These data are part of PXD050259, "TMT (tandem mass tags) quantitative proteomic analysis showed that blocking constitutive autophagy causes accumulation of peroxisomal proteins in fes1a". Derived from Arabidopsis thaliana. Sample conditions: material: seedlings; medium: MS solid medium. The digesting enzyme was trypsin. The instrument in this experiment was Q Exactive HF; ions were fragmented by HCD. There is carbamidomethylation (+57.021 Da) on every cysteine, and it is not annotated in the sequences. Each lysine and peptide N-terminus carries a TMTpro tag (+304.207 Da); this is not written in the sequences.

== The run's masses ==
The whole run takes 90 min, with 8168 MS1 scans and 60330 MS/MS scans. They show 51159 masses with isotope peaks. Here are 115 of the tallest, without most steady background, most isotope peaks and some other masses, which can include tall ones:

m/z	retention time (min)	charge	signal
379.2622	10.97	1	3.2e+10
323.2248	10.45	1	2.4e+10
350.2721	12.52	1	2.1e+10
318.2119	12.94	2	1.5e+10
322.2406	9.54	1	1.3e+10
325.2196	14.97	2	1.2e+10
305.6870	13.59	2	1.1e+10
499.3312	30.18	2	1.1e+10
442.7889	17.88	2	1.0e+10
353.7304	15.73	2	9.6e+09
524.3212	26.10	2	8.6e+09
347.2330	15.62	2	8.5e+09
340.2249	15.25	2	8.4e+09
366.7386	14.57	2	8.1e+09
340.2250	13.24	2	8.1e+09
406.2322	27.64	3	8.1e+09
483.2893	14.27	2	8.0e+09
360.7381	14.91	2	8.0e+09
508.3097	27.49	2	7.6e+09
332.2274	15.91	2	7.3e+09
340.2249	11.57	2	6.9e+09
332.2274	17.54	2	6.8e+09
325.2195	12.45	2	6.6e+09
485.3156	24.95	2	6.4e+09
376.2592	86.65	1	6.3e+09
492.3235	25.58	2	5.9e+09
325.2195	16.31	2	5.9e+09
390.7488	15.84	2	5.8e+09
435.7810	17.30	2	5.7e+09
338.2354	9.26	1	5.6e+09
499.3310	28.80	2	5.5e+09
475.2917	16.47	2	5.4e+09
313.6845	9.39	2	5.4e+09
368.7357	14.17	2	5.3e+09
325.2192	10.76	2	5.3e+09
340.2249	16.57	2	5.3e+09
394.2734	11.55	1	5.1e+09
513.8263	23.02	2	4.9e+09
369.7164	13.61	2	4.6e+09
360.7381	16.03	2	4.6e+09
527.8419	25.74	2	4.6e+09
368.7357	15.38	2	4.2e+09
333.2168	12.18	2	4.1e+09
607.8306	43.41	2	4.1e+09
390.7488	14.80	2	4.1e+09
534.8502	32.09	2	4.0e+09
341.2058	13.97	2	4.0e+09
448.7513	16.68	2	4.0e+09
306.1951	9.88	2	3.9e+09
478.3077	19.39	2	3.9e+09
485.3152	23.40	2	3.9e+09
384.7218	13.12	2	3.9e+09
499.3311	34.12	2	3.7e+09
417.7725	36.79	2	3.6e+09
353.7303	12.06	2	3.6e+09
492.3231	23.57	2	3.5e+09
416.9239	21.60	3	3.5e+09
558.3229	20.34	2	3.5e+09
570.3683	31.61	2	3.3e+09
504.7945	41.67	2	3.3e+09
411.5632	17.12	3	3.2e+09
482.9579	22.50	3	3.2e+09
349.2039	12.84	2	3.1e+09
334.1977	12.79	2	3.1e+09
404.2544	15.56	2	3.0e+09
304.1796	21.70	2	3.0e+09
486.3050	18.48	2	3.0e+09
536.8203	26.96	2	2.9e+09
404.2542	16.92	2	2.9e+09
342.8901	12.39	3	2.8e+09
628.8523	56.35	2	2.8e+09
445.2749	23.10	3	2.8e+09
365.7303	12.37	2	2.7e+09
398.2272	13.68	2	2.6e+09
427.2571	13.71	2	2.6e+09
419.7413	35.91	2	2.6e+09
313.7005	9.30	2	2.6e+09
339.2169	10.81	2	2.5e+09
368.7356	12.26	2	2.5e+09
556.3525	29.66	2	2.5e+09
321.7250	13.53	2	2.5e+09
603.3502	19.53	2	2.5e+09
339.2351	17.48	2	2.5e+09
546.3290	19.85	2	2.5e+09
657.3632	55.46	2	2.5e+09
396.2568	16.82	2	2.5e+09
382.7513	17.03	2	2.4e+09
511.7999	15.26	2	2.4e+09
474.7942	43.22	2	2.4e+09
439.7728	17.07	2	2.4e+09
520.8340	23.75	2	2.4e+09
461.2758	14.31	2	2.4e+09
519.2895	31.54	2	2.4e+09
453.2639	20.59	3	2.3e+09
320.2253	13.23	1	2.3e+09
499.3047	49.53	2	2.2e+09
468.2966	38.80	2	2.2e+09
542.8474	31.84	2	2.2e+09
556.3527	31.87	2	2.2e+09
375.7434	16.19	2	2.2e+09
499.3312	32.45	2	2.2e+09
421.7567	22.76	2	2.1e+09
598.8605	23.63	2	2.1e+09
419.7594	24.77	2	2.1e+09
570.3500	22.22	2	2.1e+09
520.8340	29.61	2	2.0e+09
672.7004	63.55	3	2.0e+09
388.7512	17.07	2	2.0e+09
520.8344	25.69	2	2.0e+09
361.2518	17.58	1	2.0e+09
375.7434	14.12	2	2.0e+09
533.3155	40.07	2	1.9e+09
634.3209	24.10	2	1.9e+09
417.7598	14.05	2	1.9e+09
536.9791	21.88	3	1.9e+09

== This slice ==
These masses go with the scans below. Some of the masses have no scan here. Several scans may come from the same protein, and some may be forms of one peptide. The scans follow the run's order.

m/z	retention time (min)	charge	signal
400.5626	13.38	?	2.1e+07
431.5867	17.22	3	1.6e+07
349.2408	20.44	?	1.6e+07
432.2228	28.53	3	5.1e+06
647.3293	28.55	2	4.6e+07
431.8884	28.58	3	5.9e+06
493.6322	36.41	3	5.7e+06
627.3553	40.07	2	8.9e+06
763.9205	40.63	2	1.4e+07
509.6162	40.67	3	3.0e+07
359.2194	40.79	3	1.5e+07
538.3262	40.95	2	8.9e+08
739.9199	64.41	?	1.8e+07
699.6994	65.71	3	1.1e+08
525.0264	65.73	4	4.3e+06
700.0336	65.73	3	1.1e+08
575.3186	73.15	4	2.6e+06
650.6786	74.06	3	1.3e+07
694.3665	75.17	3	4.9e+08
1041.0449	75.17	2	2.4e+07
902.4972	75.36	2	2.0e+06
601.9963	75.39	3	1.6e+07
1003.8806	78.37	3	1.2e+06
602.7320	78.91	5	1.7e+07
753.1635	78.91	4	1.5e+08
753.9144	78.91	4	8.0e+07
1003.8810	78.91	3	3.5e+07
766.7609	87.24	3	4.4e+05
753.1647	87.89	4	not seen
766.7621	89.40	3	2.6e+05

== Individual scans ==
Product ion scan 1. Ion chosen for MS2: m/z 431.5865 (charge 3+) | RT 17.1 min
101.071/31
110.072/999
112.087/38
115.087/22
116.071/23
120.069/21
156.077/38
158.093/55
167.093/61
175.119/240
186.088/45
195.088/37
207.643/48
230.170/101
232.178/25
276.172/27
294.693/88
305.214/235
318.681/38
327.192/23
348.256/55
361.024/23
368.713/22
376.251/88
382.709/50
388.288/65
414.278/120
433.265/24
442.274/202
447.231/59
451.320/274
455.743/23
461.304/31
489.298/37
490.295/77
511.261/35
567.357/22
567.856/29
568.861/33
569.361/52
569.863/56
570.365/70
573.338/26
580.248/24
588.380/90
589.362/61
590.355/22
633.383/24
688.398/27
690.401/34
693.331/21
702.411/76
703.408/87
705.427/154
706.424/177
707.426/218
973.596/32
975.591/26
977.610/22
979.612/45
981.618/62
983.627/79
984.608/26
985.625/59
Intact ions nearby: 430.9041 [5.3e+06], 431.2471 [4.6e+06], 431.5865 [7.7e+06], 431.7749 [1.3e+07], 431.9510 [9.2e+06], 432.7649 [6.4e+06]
Peptide call: unassigned

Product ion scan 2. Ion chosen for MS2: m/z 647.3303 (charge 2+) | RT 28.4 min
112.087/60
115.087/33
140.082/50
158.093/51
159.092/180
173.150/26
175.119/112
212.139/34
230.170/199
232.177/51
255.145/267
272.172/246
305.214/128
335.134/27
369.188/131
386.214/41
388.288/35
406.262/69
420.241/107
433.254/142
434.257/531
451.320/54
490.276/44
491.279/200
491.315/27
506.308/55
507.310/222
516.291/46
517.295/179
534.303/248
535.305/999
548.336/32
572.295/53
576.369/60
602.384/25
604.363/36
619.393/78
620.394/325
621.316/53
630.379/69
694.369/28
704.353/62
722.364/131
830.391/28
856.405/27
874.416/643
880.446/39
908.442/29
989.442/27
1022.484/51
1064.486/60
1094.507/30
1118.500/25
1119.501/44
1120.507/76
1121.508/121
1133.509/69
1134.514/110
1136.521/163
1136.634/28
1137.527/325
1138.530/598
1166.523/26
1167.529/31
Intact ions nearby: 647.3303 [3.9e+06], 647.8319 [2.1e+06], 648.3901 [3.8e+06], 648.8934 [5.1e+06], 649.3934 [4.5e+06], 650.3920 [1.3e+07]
Peptide call: DGGSTWNPR
Conf.: 0.99
Close rivals: none in contention
Interpreted peaks:
175.119  y1 +R
272.172  y2 +P
386.214  y3 +N
572.295  y4 +W
874.416  y8
420.241  b1 +D
621.316  b4 +GGS
722.364  b5 +T
908.442  b6 +W
1022.484  b7 +N
158.093  y1-NH3
255.145  y2-NH3
369.188  y3-NH3
856.405  y8-H2O
704.353  b5-H2O
694.369  a5
880.446  a6
112.087  immonium R-NH3
159.092  immonium W
305.214  whole tag

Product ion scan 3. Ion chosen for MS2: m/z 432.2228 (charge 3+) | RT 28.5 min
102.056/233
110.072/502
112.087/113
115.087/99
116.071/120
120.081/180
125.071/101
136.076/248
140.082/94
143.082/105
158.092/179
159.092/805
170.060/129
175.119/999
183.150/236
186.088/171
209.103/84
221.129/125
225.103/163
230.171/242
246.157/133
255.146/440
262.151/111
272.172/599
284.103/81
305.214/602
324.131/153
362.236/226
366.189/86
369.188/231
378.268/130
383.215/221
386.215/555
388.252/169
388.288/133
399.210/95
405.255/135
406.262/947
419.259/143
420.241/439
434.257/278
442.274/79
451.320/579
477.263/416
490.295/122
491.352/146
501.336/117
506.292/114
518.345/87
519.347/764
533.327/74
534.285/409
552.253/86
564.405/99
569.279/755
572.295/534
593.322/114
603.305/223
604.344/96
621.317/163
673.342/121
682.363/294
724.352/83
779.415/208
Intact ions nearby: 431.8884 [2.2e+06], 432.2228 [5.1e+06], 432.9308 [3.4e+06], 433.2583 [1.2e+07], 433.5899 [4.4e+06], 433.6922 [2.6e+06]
Peptide call: DGGSTWNPR as its M+1 isotope
Conf.: 0.99
Close rivals: none in contention
Interpreted peaks:
175.119  y1 +R
272.172  y2 +P
386.215  y3 +N
572.295  y4 +W
673.342  y5 +T
420.241  b1 +D
477.263  b2 +G
534.285  b3 +G
621.317  b4 +S
158.092  y1-NH3
255.146  y2-NH3
369.188  y3-NH3
603.305  b4-H2O
506.292  a3
593.322  a4
112.087  immonium R-NH3
159.092  immonium W
305.214  whole tag

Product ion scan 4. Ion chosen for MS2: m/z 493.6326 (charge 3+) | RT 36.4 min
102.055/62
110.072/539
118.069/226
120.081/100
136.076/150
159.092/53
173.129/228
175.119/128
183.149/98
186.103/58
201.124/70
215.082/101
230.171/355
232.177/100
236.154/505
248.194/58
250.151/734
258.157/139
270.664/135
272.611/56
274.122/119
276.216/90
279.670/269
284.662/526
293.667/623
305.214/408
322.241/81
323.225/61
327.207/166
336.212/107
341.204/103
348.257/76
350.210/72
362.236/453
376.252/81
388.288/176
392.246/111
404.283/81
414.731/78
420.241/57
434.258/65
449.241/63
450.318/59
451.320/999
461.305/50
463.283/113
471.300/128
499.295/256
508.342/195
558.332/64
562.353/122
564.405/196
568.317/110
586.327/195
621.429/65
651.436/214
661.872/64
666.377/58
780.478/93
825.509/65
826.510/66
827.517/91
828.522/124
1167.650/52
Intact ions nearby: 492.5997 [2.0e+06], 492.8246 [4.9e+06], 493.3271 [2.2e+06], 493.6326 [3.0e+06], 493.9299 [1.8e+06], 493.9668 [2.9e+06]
Peptide call: GHSLESIK
Conf.: 0.99
Close rivals: none in contention
Interpreted peaks:
451.320  y1 +K
564.405  y2 +I
651.436  y3 +S
780.478  y4 +E
362.236  b1 +G
499.295  b2 +H
250.151  b2^2+
586.327  b3 +S
293.667  b3^2+
350.210  b4^2+ +L
414.731  b5^2+ +E
568.317  b3-H2O
284.662  b3-H2O^2+
341.204  b4-H2O^2+
449.241  b6-H2O^2+
471.300  a2
558.332  a3
173.129  internal SL-CO
201.124  internal SL
102.055  immonium E
110.072  immonium H
305.214  whole tag

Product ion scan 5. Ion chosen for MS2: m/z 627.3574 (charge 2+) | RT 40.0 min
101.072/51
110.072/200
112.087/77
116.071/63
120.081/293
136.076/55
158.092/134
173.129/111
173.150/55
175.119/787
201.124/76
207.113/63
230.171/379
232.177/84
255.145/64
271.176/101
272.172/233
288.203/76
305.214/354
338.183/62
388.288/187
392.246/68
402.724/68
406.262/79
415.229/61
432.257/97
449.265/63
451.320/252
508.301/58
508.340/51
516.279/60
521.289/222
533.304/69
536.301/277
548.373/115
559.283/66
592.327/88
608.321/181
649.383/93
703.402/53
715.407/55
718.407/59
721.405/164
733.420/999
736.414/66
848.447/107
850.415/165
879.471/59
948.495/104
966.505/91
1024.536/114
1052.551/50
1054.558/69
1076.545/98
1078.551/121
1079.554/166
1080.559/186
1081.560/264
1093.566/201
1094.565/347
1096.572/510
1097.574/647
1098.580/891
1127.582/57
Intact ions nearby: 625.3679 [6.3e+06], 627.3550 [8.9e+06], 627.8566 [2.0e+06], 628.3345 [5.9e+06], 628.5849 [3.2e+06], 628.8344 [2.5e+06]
Peptide call: TDSLTGSIR
Conf.: 0.99
Close rivals: none in contention
Interpreted peaks:
175.119  y1 +R
288.203  y2 +I
432.257  y4 +GS
533.304  y5 +T
733.420  y7 +SL
848.447  y8 +D
406.262  b1 +T
521.289  b2 +D
608.321  b3 +S
721.405  b4 +L
879.471  b6 +TG
966.505  b7 +S
158.092  y1-NH3
271.176  y2-NH3
415.229  y4-NH3
516.279  y5-NH3
715.407  y7-H2O
948.495  b7-H2O
112.087  immonium R-NH3
305.214  whole tag

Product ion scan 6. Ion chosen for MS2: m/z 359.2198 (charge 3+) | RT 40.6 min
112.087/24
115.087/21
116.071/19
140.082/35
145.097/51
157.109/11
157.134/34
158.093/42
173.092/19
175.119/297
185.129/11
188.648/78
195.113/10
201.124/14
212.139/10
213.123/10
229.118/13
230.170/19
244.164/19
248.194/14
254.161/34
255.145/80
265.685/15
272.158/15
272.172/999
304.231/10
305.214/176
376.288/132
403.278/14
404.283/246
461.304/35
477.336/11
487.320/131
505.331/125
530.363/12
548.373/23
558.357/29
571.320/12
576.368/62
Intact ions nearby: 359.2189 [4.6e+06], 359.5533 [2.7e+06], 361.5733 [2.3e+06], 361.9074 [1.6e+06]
Peptide call: VTALDPR
Conf.: 0.99
Close rivals: none in contention
Interpreted peaks:
175.119  y1 +R
272.172  y2 +P
571.320  y5 +ALD
404.283  b1 +V
505.331  b2 +T
576.368  b3 +A
157.109  y1-H2O
158.093  y1-NH3
254.161  y2-H2O
255.145  y2-NH3
487.320  b2-H2O
558.357  b3-H2O
376.288  a1
477.336  a2
548.373  a3
145.097  internal TA-CO
157.134  internal AL-CO
173.092  internal TA
185.129  internal AL
201.124  internal LD-CO
229.118  internal LD
112.087  immonium R-NH3
305.214  whole tag

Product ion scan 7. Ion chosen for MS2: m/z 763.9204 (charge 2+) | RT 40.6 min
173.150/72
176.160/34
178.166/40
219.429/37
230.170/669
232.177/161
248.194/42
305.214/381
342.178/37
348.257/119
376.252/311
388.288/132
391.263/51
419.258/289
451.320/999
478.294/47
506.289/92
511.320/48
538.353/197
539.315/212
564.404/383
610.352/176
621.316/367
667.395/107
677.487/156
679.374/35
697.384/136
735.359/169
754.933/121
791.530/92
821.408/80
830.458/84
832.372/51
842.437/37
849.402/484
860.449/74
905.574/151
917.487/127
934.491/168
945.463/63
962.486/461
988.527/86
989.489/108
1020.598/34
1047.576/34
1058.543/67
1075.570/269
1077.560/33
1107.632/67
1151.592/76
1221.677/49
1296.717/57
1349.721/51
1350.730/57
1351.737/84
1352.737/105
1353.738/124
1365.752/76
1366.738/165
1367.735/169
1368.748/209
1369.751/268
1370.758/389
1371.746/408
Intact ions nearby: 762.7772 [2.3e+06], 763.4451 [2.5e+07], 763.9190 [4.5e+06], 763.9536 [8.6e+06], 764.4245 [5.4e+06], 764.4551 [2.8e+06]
Peptide call: AYASYESK
Conf.: 0.99
Close rivals: none in contention
Interpreted peaks:
451.320  y1 +K
538.353  y2 +S
667.395  y3 +E
830.458  y4 +Y
917.487  y5 +S
988.527  y6 +A
1151.592  y7 +Y
376.252  b1 +A
539.315  b2 +Y
610.352  b3 +A
697.384  b4 +S
860.449  b5 +Y
989.489  b6 +E
679.374  b4-H2O
842.437  b5-H2O
348.257  a1
511.320  a2
305.214  whole tag
Apparently also in the isolation window: NSDNNLIK, charge 2, m/z 763.45; its peaks: b2 506.289, y2 564.404, b3 621.316, y3 677.487, b4 735.359, y4 791.530, b5 849.402, y5 905.574, b6 962.486, y6 1020.598, b7 1075.570, y7 1107.632

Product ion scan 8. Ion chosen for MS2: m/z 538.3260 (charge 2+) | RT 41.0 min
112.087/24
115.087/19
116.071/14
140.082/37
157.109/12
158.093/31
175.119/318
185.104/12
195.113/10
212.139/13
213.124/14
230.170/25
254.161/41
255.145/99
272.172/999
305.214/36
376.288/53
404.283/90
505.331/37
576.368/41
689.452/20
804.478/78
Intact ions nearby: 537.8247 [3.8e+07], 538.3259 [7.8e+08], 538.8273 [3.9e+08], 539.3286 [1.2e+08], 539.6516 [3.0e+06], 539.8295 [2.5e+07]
Same neutral mass as scan 6, in a different charge state and at about the same time. Shared peaks include scan 6's b1, b2, b3, y1 and y2.
Peptide call: VTALDPR
Conf.: 0.99
Close rivals: none in contention
Interpreted peaks:
175.119  y1 +R
272.172  y2 +P
404.283  b1 +V
505.331  b2 +T
576.368  b3 +A
689.452  b4 +L
804.478  b5 +D
157.109  y1-H2O
158.093  y1-NH3
254.161  y2-H2O
255.145  y2-NH3
376.288  a1
112.087  immonium R-NH3
305.214  whole tag

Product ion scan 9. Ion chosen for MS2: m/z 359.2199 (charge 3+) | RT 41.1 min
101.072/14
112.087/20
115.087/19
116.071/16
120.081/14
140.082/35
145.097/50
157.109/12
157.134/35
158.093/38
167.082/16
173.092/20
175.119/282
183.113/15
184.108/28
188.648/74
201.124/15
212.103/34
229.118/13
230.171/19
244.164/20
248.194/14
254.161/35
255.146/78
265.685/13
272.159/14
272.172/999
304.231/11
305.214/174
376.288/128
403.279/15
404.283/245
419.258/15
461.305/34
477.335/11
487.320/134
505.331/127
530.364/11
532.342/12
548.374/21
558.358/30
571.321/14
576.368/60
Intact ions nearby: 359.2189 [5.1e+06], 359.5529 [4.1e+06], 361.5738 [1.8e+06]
The same precursor as scan 6. The peaks in common include scan 6's b1, b2, b3, y1, y2 and y5.
Peptide call: VTALDPR
Conf.: 0.99
Close rivals: none in contention
Interpreted peaks:
175.119  y1 +R
272.172  y2 +P
571.321  y5 +ALD
404.283  b1 +V
505.331  b2 +T
576.368  b3 +A
157.109  y1-H2O
158.093  y1-NH3
254.161  y2-H2O
255.146  y2-NH3
487.320  b2-H2O
558.358  b3-H2O
376.288  a1
477.335  a2
548.374  a3
145.097  internal TA-CO
173.092  internal TA
201.124  internal LD-CO
229.118  internal LD
112.087  immonium R-NH3
305.214  whole tag

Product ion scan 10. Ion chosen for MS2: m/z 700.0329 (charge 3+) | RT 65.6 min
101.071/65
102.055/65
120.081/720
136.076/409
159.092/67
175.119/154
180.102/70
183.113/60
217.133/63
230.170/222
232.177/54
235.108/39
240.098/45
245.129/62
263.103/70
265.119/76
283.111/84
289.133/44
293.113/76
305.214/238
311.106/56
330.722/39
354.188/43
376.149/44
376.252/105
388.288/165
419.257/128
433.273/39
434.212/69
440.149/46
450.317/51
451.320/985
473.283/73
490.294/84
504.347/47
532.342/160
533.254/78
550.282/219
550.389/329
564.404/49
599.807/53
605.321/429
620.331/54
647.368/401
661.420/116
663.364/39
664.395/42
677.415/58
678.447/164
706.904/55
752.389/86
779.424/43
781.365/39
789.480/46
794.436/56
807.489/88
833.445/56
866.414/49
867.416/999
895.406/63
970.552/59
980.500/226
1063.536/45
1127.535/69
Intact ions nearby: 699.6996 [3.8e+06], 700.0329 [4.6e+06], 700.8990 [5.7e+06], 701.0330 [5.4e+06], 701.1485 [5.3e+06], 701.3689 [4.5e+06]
Peptide call: ANDFDLM[+15.9949]YEQVK as its M+1 isotope
Conf.: 0.99
Close rivals: none in contention
Interpreted peaks:
451.320  y1 +K
550.389  y2 +V
678.447  y3 +Q
807.489  y4 +E
970.552  y5 +Y
376.252  b1 +A
490.294  b2 +N
605.321  b3 +D
752.389  b4 +F
867.416  b5 +D
980.500  b6 +L
1127.535  b7 +M[+15.9949]
661.420  y3-NH3
789.480  y4-H2O
1063.536  b7-CH4SO
235.108  internal DF-CO
263.103  internal DF
265.119  internal YE-CO
283.111  internal M[+15.9949]Y-CO
293.113  internal YE
311.106  internal M[+15.9949]Y
440.149  internal M[+15.9949]YE
101.071  immonium Q
102.055  immonium E
120.081  immonium F
136.076  immonium Y
305.214  whole tag

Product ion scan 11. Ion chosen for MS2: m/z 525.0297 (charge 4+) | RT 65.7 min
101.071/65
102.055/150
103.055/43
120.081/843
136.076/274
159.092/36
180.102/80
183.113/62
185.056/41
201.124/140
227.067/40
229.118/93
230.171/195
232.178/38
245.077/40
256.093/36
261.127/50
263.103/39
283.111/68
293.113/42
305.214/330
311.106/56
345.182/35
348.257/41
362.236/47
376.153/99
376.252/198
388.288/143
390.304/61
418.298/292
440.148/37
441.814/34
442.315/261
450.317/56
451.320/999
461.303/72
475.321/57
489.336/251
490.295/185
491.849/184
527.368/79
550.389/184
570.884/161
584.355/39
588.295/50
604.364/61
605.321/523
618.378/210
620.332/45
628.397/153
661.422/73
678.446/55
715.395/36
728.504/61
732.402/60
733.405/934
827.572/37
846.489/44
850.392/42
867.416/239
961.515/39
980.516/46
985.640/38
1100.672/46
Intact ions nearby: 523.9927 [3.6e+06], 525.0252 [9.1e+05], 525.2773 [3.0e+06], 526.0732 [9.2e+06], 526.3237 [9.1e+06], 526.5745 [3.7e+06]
Peptide call: ANDFDLM[+15.9949]YEQVK
Conf.: 0.90
Close rivals: none in contention
Interpreted peaks:
451.320  y1 +K
550.389  y2 +V
678.446  y3 +Q
376.252  b1 +A
490.295  b2 +N
605.321  b3 +D
867.416  b5 +FD
661.422  y3-NH3
588.295  b3-NH3
850.392  b5-NH3
348.257  a1
201.124  internal DL-CO
229.118  internal DL
261.127  internal LM[+15.9949]
263.103  internal DF
283.111  internal M[+15.9949]Y-CO
293.113  internal YE
311.106  internal M[+15.9949]Y
376.153  internal DLM[+15.9949]
440.148  internal M[+15.9949]YE
101.071  immonium Q
102.055  immonium E
120.081  immonium F
136.076  immonium Y
305.214  whole tag

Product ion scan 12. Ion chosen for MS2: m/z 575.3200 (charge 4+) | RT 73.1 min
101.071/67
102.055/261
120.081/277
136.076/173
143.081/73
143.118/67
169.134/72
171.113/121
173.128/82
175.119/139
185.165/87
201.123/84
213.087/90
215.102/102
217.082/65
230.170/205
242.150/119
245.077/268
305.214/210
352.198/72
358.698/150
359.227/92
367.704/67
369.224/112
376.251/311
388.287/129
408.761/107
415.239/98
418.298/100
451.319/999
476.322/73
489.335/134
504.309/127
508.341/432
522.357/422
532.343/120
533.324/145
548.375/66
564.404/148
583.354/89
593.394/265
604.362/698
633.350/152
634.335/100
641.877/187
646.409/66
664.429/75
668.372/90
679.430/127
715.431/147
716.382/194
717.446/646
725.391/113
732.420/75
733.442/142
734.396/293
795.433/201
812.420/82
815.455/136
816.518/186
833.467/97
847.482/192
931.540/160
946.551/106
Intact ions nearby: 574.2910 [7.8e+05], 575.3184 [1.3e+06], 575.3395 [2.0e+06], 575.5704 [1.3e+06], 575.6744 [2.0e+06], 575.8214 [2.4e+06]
Peptide call: AQETIVIGLAADSGCGK
Conf.: 0.99
Close rivals: none in contention
Interpreted peaks:
451.319  y1 +K
508.341  y2 +G
668.372  y3 +C
725.391  y4 +G
812.420  y5 +S
833.467  y14^2+
376.251  b1 +A
504.309  b2 +Q
633.350  b3 +E
734.396  b4 +T
847.482  b5 +I
946.551  b6 +V
716.382  b4-H2O
242.150  internal GLA
101.071  immonium Q
102.055  immonium E
305.214  whole tag

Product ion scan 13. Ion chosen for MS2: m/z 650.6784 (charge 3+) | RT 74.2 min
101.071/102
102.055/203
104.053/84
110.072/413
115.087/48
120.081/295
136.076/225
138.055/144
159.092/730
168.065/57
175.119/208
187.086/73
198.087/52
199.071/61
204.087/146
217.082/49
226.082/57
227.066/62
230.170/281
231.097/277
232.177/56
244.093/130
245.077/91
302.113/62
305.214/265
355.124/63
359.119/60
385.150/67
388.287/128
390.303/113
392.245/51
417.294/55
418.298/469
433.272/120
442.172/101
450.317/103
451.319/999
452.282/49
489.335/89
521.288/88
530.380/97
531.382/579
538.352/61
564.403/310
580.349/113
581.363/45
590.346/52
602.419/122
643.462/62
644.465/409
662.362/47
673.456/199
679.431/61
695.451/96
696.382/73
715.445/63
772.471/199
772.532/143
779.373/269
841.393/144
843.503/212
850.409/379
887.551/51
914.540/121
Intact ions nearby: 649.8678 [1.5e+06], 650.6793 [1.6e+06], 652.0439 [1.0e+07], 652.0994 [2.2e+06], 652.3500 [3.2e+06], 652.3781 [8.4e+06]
Peptide call: SEEEAWAAGGSGILLR
Conf.: 0.99
Close rivals: none in contention
Interpreted peaks:
175.119  y1 +R
715.445  y7
772.471  y8 +G
843.503  y9 +A
914.540  y10 +A
392.245  b1 +S
521.288  b2 +E
779.373  b4 +EE
850.409  b5 +A
102.055  immonium E
159.092  immonium W
305.214  whole tag

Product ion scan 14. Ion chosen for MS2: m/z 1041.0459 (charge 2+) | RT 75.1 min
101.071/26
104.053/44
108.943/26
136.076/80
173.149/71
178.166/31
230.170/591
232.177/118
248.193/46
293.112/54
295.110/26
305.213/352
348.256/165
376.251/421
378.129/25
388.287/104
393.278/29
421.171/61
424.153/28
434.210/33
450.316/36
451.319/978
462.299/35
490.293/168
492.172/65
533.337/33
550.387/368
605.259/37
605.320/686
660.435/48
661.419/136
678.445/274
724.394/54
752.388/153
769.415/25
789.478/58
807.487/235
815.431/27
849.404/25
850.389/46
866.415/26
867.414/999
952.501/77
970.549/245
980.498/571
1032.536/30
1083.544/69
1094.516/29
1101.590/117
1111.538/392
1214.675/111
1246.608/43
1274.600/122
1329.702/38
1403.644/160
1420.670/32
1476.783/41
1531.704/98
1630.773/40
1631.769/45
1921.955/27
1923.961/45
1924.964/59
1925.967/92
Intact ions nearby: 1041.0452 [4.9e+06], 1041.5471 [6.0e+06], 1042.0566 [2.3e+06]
Against scan 11, this peptide measures about 16.01 Da lighter. The peaks in common include scan 11's b1, b2, b3, b5, y1, y2 and y3.
Peptide call: ANDFDLMYEQVK
Conf.: 0.99
Close rivals: none in contention
Interpreted peaks:
451.319  y1 +K
550.387  y2 +V
678.445  y3 +Q
807.487  y4 +E
970.549  y5 +Y
1101.590  y6 +M
1214.675  y7 +L
1329.702  y8 +D
376.251  b1 +A
490.293  b2 +N
605.320  b3 +D
752.388  b4 +F
867.414  b5 +D
980.498  b6 +L
1111.538  b7 +M
1274.600  b8 +Y
1403.644  b9 +E
1531.704  b10 +Q
1630.773  b11 +V
660.435  y3-H2O
661.419  y3-NH3
789.478  y4-H2O
849.404  b5-H2O
850.389  b5-NH3
1094.516  b7-NH3
348.256  a1
462.299  a2
724.394  a4
952.501  a6
1083.544  a7
1246.608  a8
1032.536  p-NH3^2+
293.112  internal YE
295.110  internal MY
378.129  internal DFD
421.171  internal YEQ
424.153  internal MYE
492.172  internal NDFD
101.071  immonium Q
104.053  immonium M
136.076  immonium Y
305.213  whole tag
1631.769  b11 isotope

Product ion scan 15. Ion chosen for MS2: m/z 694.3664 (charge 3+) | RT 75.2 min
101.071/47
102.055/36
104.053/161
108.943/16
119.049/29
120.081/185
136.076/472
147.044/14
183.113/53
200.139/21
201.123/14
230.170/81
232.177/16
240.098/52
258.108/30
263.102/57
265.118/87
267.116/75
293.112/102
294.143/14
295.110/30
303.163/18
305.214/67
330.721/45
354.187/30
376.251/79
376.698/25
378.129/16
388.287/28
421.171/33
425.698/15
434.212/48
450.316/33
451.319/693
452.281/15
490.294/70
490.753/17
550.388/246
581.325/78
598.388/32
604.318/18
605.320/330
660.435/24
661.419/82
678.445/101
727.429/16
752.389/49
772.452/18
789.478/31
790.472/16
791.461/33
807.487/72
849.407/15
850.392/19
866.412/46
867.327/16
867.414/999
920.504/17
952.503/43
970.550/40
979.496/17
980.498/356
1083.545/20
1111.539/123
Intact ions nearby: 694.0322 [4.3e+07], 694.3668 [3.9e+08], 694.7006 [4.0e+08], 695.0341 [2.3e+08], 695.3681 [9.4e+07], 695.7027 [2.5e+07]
The same neutral mass as scan 14, in a different charge state and at about the same time. The peaks in common include that scan's b5, b6, b7, y1, y2, y3, y4 and y5.
Peptide call: ANDFDLMYEQVK
Conf.: 0.99
Close rivals: none in contention
Interpreted peaks:
451.319  y1 +K
550.388  y2 +V
678.445  y3 +Q
807.487  y4 +E
970.550  y5 +Y
376.251  b1 +A
490.294  b2 +N
605.320  b3 +D
752.389  b4 +F
867.414  b5 +D
980.498  b6 +L
1111.539  b7 +M
660.435  y3-H2O
661.419  y3-NH3
789.478  y4-H2O
849.407  b5-H2O
850.392  b5-NH3
952.503  a6
1083.545  a7
240.098  internal EQ-H2O
258.108  internal EQ
263.102  internal DF
265.118  internal YE-CO
267.116  internal MY-CO
293.112  internal YE
295.110  internal MY
378.129  internal DFD
421.171  internal YEQ
101.071  immonium Q
102.055  immonium E
104.053  immonium M
120.081  immonium F
136.076  immonium Y
305.214  whole tag

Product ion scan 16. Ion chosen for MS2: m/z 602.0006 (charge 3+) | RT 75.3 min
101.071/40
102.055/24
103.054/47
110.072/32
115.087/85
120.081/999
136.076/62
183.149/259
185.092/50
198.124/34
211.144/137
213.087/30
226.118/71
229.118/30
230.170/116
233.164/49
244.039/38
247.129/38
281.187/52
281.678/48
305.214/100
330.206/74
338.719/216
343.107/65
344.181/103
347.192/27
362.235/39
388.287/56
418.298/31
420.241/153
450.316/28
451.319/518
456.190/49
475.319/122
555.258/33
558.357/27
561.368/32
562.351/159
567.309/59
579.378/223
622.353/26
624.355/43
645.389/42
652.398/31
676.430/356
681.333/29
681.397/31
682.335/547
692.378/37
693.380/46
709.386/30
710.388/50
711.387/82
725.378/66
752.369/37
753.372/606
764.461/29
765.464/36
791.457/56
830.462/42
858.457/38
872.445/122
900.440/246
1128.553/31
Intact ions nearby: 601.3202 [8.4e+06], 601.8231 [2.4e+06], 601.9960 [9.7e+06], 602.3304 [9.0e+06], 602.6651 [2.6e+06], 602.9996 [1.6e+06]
Peptide call: DFDAFIDPQK
Conf.: 0.99
Close rivals: none in contention
Interpreted peaks:
451.319  y1 +K
579.378  y2 +Q
676.430  y3 +P
338.719  y3^2+
791.457  y4 +D
420.241  b1 +D
567.309  b2 +F
682.335  b3 +D
753.372  b4 +A
900.440  b5 +F
1128.553  b7 +ID
561.368  y2-H2O
562.351  y2-NH3
281.678  y2-NH3^2+
330.206  y3-NH3^2+
725.378  a4
872.445  a5
185.092  internal DP-CO
198.124  internal PQ-CO
213.087  internal DP
226.118  internal PQ
229.118  internal ID
101.071  immonium Q
120.081  immonium F
305.214  whole tag

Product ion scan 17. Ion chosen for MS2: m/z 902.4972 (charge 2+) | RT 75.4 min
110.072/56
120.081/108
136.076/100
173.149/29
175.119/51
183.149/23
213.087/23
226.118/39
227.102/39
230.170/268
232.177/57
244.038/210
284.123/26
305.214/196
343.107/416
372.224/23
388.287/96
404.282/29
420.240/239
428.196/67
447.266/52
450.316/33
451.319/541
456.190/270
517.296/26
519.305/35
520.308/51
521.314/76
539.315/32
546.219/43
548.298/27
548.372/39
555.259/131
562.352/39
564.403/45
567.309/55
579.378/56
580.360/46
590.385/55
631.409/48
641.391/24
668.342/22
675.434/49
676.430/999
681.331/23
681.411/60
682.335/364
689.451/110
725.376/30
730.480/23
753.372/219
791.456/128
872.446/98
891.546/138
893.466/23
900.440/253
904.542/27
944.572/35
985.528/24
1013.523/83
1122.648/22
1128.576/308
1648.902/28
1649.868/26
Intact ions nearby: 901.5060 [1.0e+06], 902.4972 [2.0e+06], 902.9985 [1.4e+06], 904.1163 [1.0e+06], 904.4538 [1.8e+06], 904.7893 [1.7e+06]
Same neutral mass as scan 16, in a different charge state and at about the same time. Shared peaks include that scan's b2, b3, b4, b5, y1, y2, y3 and y4.
Peptide call: DFDAFIDPQK
Conf.: 0.99
Close rivals: none in contention
Interpreted peaks:
451.319  y1 +K
579.378  y2 +Q
676.430  y3 +P
791.456  y4 +D
904.542  y5 +I
1122.648  y7 +AF
420.240  b1 +D
567.309  b2 +F
682.335  b3 +D
753.372  b4 +A
900.440  b5 +F
1013.523  b6 +I
562.352  y2-NH3
539.315  a2
725.376  a4
872.446  a5
985.528  a6
213.087  internal DP
226.118  internal PQ
120.081  immonium F
305.214  whole tag

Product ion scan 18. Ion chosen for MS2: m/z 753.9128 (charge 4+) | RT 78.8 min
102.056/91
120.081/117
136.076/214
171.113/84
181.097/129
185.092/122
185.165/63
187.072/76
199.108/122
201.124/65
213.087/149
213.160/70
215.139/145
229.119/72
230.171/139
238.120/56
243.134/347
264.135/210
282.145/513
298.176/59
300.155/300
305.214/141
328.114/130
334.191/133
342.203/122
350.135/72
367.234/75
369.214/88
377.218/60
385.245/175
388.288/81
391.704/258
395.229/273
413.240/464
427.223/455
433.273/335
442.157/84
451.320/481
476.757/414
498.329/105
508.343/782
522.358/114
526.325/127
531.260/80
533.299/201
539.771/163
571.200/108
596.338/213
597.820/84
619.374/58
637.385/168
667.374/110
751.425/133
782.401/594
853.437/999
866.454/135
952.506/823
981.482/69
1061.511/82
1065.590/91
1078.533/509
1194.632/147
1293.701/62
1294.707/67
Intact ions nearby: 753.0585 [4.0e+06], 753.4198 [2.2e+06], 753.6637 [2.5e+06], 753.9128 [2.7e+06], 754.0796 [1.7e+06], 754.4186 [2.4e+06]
Peptide call: QYADAVIEVLPTTLIPDDNEGK as its M+3 isotope
Conf.: 0.99
Close rivals: none in contention
Interpreted peaks:
451.320  y1 +K
508.343  y2 +G
637.385  y3 +E
751.425  y4 +N
866.454  y5 +D
981.482  y6 +D
1078.533  y7 +P
539.771  y7^2+
433.273  b1 +Q
596.338  b2 +Y
667.374  b3 +A
782.401  b4 +D
853.437  b5 +A
952.506  b6 +V
1065.590  b7 +I
1194.632  b8 +E
1293.701  b9 +V
619.374  y3-H2O
1061.511  y7-NH3
531.260  y7-NH3^2+
171.113  internal AV
181.097  internal PT-H2O
185.092  internal PD-CO
185.165  internal VI-CO
187.072  internal AD
199.108  internal PT
201.124  internal EV-CO
213.087  internal PD
213.160  internal VI
215.139  internal TL
229.119  internal EV
243.134  internal IE
282.145  internal PTT-H2O
300.155  internal PTT
328.114  internal PDD
342.203  internal VIE
350.135  internal YAD
413.240  internal AVIE
442.157  internal PDDN
526.325  internal PTTLI
571.200  internal PDDNE
102.056  immonium E
136.076  immonium Y
305.214  whole tag
1294.707  b9 isotope

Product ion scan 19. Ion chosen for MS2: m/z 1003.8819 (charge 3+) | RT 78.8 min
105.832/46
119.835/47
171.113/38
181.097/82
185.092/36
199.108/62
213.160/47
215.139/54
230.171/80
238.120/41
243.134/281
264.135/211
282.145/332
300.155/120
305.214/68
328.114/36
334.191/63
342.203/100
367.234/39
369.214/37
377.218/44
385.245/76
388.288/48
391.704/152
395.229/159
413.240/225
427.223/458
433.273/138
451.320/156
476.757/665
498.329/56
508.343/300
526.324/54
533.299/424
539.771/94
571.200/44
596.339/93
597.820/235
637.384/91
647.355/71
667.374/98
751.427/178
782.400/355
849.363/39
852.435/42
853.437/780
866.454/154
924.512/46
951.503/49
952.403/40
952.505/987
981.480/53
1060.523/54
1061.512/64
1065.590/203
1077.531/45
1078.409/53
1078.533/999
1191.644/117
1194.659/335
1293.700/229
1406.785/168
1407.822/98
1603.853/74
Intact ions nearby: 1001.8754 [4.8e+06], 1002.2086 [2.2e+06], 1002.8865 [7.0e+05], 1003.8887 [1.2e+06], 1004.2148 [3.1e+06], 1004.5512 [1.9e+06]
Peptide call: QYADAVIEVLPTTLIPDDNEGK
Conf.: 0.99
Close rivals: none in contention
Interpreted peaks:
451.320  y1 +K
508.343  y2 +G
637.384  y3 +E
751.427  y4 +N
866.454  y5 +D
981.480  y6 +D
1078.533  y7 +P
539.771  y7^2+
1603.853  y12
433.273  b1 +Q
596.339  b2 +Y
667.374  b3 +A
782.400  b4 +D
853.437  b5 +A
952.505  b6 +V
1065.590  b7 +I
1293.700  b9 +EV
1406.785  b10 +L
1060.523  y7-H2O
1061.512  y7-NH3
924.512  a6
171.113  internal AV
181.097  internal PT-H2O
199.108  internal PT
213.160  internal VI
215.139  internal TL
243.134  internal IE
282.145  internal PTT-H2O
300.155  internal PTT
328.114  internal PDD
342.203  internal VIE
413.240  internal AVIE
526.324  internal PTTLI
571.200  internal PDDNE
305.214  whole tag

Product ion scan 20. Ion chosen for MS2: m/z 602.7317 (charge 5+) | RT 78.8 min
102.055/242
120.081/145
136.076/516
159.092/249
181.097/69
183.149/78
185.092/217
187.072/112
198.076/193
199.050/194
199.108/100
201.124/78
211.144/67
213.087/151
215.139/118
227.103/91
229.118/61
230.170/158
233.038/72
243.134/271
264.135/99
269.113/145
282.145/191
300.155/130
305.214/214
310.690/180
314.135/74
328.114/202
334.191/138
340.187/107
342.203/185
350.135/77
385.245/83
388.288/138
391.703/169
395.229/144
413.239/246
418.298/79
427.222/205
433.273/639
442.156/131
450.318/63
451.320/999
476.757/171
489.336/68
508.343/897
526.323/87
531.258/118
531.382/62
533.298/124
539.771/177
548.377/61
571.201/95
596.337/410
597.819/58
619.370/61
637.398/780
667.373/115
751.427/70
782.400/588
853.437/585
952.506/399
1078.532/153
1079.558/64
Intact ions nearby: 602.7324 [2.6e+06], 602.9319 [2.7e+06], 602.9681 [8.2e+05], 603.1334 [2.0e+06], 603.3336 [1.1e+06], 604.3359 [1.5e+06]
Same neutral mass as scan 19, at another charge and at about the same time. Recurring here: scan 19's b4, b5, b6, y1, y2, y4, y7 and y7^2+.
Peptide call: QYADAVIEVLPTTLIPDDNEGK
Conf.: 0.90
Close rivals: none in contention
Interpreted peaks:
451.320  y1 +K
508.343  y2 +G
751.427  y4 +NE
1078.532  y7 +PDD
539.771  y7^2+
433.273  b1 +Q
596.337  b2 +Y
667.373  b3 +A
782.400  b4 +D
853.437  b5 +A
952.506  b6 +V
619.370  y3-H2O
531.258  y7-NH3^2+
181.097  internal PT-H2O
183.149  internal LP-CO
185.092  internal PD-CO
187.072  internal AD
199.108  internal PT
201.124  internal EV-CO
211.144  internal LP
213.087  internal PD
215.139  internal TL
229.118  internal EV
243.134  internal IE
282.145  internal PTT-H2O
300.155  internal PTT
328.114  internal PDD
342.203  internal VIE
350.135  internal YAD
413.239  internal AVIE
442.156  internal PDDN
526.323  internal PTTLI
571.201  internal PDDNE
102.055  immonium E
136.076  immonium Y
305.214  whole tag

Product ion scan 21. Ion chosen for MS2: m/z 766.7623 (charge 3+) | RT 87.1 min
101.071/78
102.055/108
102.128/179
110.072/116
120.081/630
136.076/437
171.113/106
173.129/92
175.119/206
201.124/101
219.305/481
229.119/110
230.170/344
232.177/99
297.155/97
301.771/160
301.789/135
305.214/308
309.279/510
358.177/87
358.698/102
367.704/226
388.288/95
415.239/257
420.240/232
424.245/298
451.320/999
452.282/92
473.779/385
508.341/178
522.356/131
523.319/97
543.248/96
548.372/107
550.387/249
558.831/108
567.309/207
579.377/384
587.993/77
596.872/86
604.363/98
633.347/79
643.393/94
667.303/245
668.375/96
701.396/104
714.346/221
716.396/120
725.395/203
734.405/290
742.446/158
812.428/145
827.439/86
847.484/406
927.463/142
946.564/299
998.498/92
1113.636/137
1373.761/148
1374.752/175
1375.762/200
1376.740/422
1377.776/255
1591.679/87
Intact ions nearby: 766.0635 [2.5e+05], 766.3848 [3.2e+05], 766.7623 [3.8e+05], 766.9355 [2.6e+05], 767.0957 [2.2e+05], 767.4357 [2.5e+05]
Same neutral mass as scan 12, at another charge, but 14 min later. Recurring here: that scan's b4, b5, b6, y1, y2, y3, y4 and y5.
Peptide call: AQETIVIGLAADSGCGK
Conf.: 0.99
Close rivals: none in contention
Interpreted peaks:
451.320  y1 +K
508.341  y2 +G
668.375  y3 +C
725.395  y4 +G
812.428  y5 +S
927.463  y6 +D
998.498  y7 +A
633.347  b3 +AQE
734.405  b4 +T
847.484  b5 +I
946.564  b6 +V
716.396  b4-H2O
101.071  immonium Q
102.055  immonium E
305.214  whole tag

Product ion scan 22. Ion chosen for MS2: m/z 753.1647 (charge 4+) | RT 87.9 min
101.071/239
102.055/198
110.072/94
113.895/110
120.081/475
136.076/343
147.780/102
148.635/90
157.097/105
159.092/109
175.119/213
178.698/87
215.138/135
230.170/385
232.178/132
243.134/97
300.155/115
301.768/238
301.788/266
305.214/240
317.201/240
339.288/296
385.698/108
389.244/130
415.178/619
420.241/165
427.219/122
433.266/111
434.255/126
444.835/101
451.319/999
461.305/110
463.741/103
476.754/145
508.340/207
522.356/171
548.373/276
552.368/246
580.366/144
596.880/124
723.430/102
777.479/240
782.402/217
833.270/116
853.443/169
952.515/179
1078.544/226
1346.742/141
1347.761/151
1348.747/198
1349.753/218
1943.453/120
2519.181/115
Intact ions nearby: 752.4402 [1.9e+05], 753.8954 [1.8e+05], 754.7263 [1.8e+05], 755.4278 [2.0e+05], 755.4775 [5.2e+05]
The same neutral mass as scan 19, in a different charge state, but 9 min later. Shared peaks include that scan's b1, b4, b5, b6, y1, y2 and y7.
Peptide call: QYADAVIEVLPTTLIPDDNEGK
Conf.: 0.90
Close rivals: none in contention
Interpreted peaks:
451.319  y1 +K
508.340  y2 +G
1078.544  y7
433.266  b1 +Q
782.402  b4 +YAD
853.443  b5 +A
952.515  b6 +V
300.155  internal PTT
101.071  immonium Q
102.055  immonium E
136.076  immonium Y
305.214  whole tag

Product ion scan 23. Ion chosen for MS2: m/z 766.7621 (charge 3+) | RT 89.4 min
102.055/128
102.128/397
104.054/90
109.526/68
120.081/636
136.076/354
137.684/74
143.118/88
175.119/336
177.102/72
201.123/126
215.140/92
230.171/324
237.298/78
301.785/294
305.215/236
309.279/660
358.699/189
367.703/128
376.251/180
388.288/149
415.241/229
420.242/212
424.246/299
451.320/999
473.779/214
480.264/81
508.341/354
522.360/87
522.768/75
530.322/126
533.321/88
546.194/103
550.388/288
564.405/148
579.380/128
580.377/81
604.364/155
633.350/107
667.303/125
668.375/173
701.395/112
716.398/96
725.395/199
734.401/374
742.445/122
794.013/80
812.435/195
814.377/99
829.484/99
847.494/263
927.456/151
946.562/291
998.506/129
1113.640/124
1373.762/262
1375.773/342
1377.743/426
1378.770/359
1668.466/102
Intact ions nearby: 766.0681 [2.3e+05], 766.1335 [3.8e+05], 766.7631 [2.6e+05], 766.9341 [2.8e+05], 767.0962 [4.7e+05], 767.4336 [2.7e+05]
Same precursor as scan 21, but 2 min later. Shared peaks include scan 21's b6, y1, y2, y3, y4, y5, y6 and y7.
Peptide call: AQETIVIGLAADSGCGK
Conf.: 0.99
Close rivals: none in contention
Interpreted peaks:
451.320  y1 +K
508.341  y2 +G
668.375  y3 +C
725.395  y4 +G
812.435  y5 +S
927.456  y6 +D
998.506  y7 +A
376.251  b1 +A
633.350  b3 +QE
734.401  b4 +T
847.494  b5 +I
946.562  b6 +V
716.398  b4-H2O
829.484  b5-H2O
102.055  immonium E
305.215  whole tag

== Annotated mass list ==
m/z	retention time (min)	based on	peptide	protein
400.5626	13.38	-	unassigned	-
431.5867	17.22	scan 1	unassigned	-
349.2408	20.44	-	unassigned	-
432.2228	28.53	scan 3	DGGSTWNPR as its M+1 isotope	HCF136
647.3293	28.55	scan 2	DGGSTWNPR	HCF136
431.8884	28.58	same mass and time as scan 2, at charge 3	DGGSTWNPR	HCF136
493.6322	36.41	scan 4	GHSLESIK	At1g32060
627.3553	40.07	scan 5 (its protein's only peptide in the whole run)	TDSLTGSIR	RFS6 (rests on one peptide)
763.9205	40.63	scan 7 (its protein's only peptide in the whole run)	AYASYESK	N-acyl-aliphatic-L-amino acid amidohydrolase (A0A7G2F449) (rests on one peptide)
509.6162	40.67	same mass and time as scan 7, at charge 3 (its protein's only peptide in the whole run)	AYASYESK	N-acyl-aliphatic-L-amino acid amidohydrolase (A0A7G2F449) (rests on one peptide)
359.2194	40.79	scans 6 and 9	VTALDPR	At1g32060
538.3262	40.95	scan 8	VTALDPR	At1g32060
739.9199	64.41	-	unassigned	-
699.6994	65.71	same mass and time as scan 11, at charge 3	ANDFDLM[+15.9949]YEQVK	At1g32060
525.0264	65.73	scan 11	ANDFDLM[+15.9949]YEQVK	At1g32060
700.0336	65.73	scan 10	ANDFDLM[+15.9949]YEQVK as its M+1 isotope	At1g32060
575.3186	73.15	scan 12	AQETIVIGLAADSGCGK	At1g32060
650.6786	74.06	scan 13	SEEEAWAAGGSGILLR	HCF136
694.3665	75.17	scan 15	ANDFDLMYEQVK	At1g32060
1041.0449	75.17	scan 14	ANDFDLMYEQVK	At1g32060
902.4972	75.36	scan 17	DFDAFIDPQK	At1g32060
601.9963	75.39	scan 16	DFDAFIDPQK	At1g32060
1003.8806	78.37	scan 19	QYADAVIEVLPTTLIPDDNEGK	At1g32060
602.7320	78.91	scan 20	QYADAVIEVLPTTLIPDDNEGK	At1g32060
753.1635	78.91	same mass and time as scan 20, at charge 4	QYADAVIEVLPTTLIPDDNEGK	At1g32060
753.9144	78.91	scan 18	QYADAVIEVLPTTLIPDDNEGK as its M+3 isotope	At1g32060
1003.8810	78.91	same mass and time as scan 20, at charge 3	QYADAVIEVLPTTLIPDDNEGK	At1g32060
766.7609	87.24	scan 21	AQETIVIGLAADSGCGK	At1g32060
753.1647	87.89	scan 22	QYADAVIEVLPTTLIPDDNEGK	At1g32060
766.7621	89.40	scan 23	AQETIVIGLAADSGCGK	At1g32060

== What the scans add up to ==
- Scans 2, 3 and 13: 2 peptides of Photosystem II stability/assembly factor HCF136, chloroplastic (HCF136, O82660). These scans cover residues 125-133 and 342-357 of its 403 residues.
- Scans 4, 6, 8, 9, 10, 11, 12, 14, 15, 16, 17, 18, 19, 20, 21, 22 and 23: 6 peptides of Phosphoribulokinase, chloroplastic (At1g32060, P25697). These scans cover residues 47-63, 117-135, 210-217 and 226-257 of its 395 residues.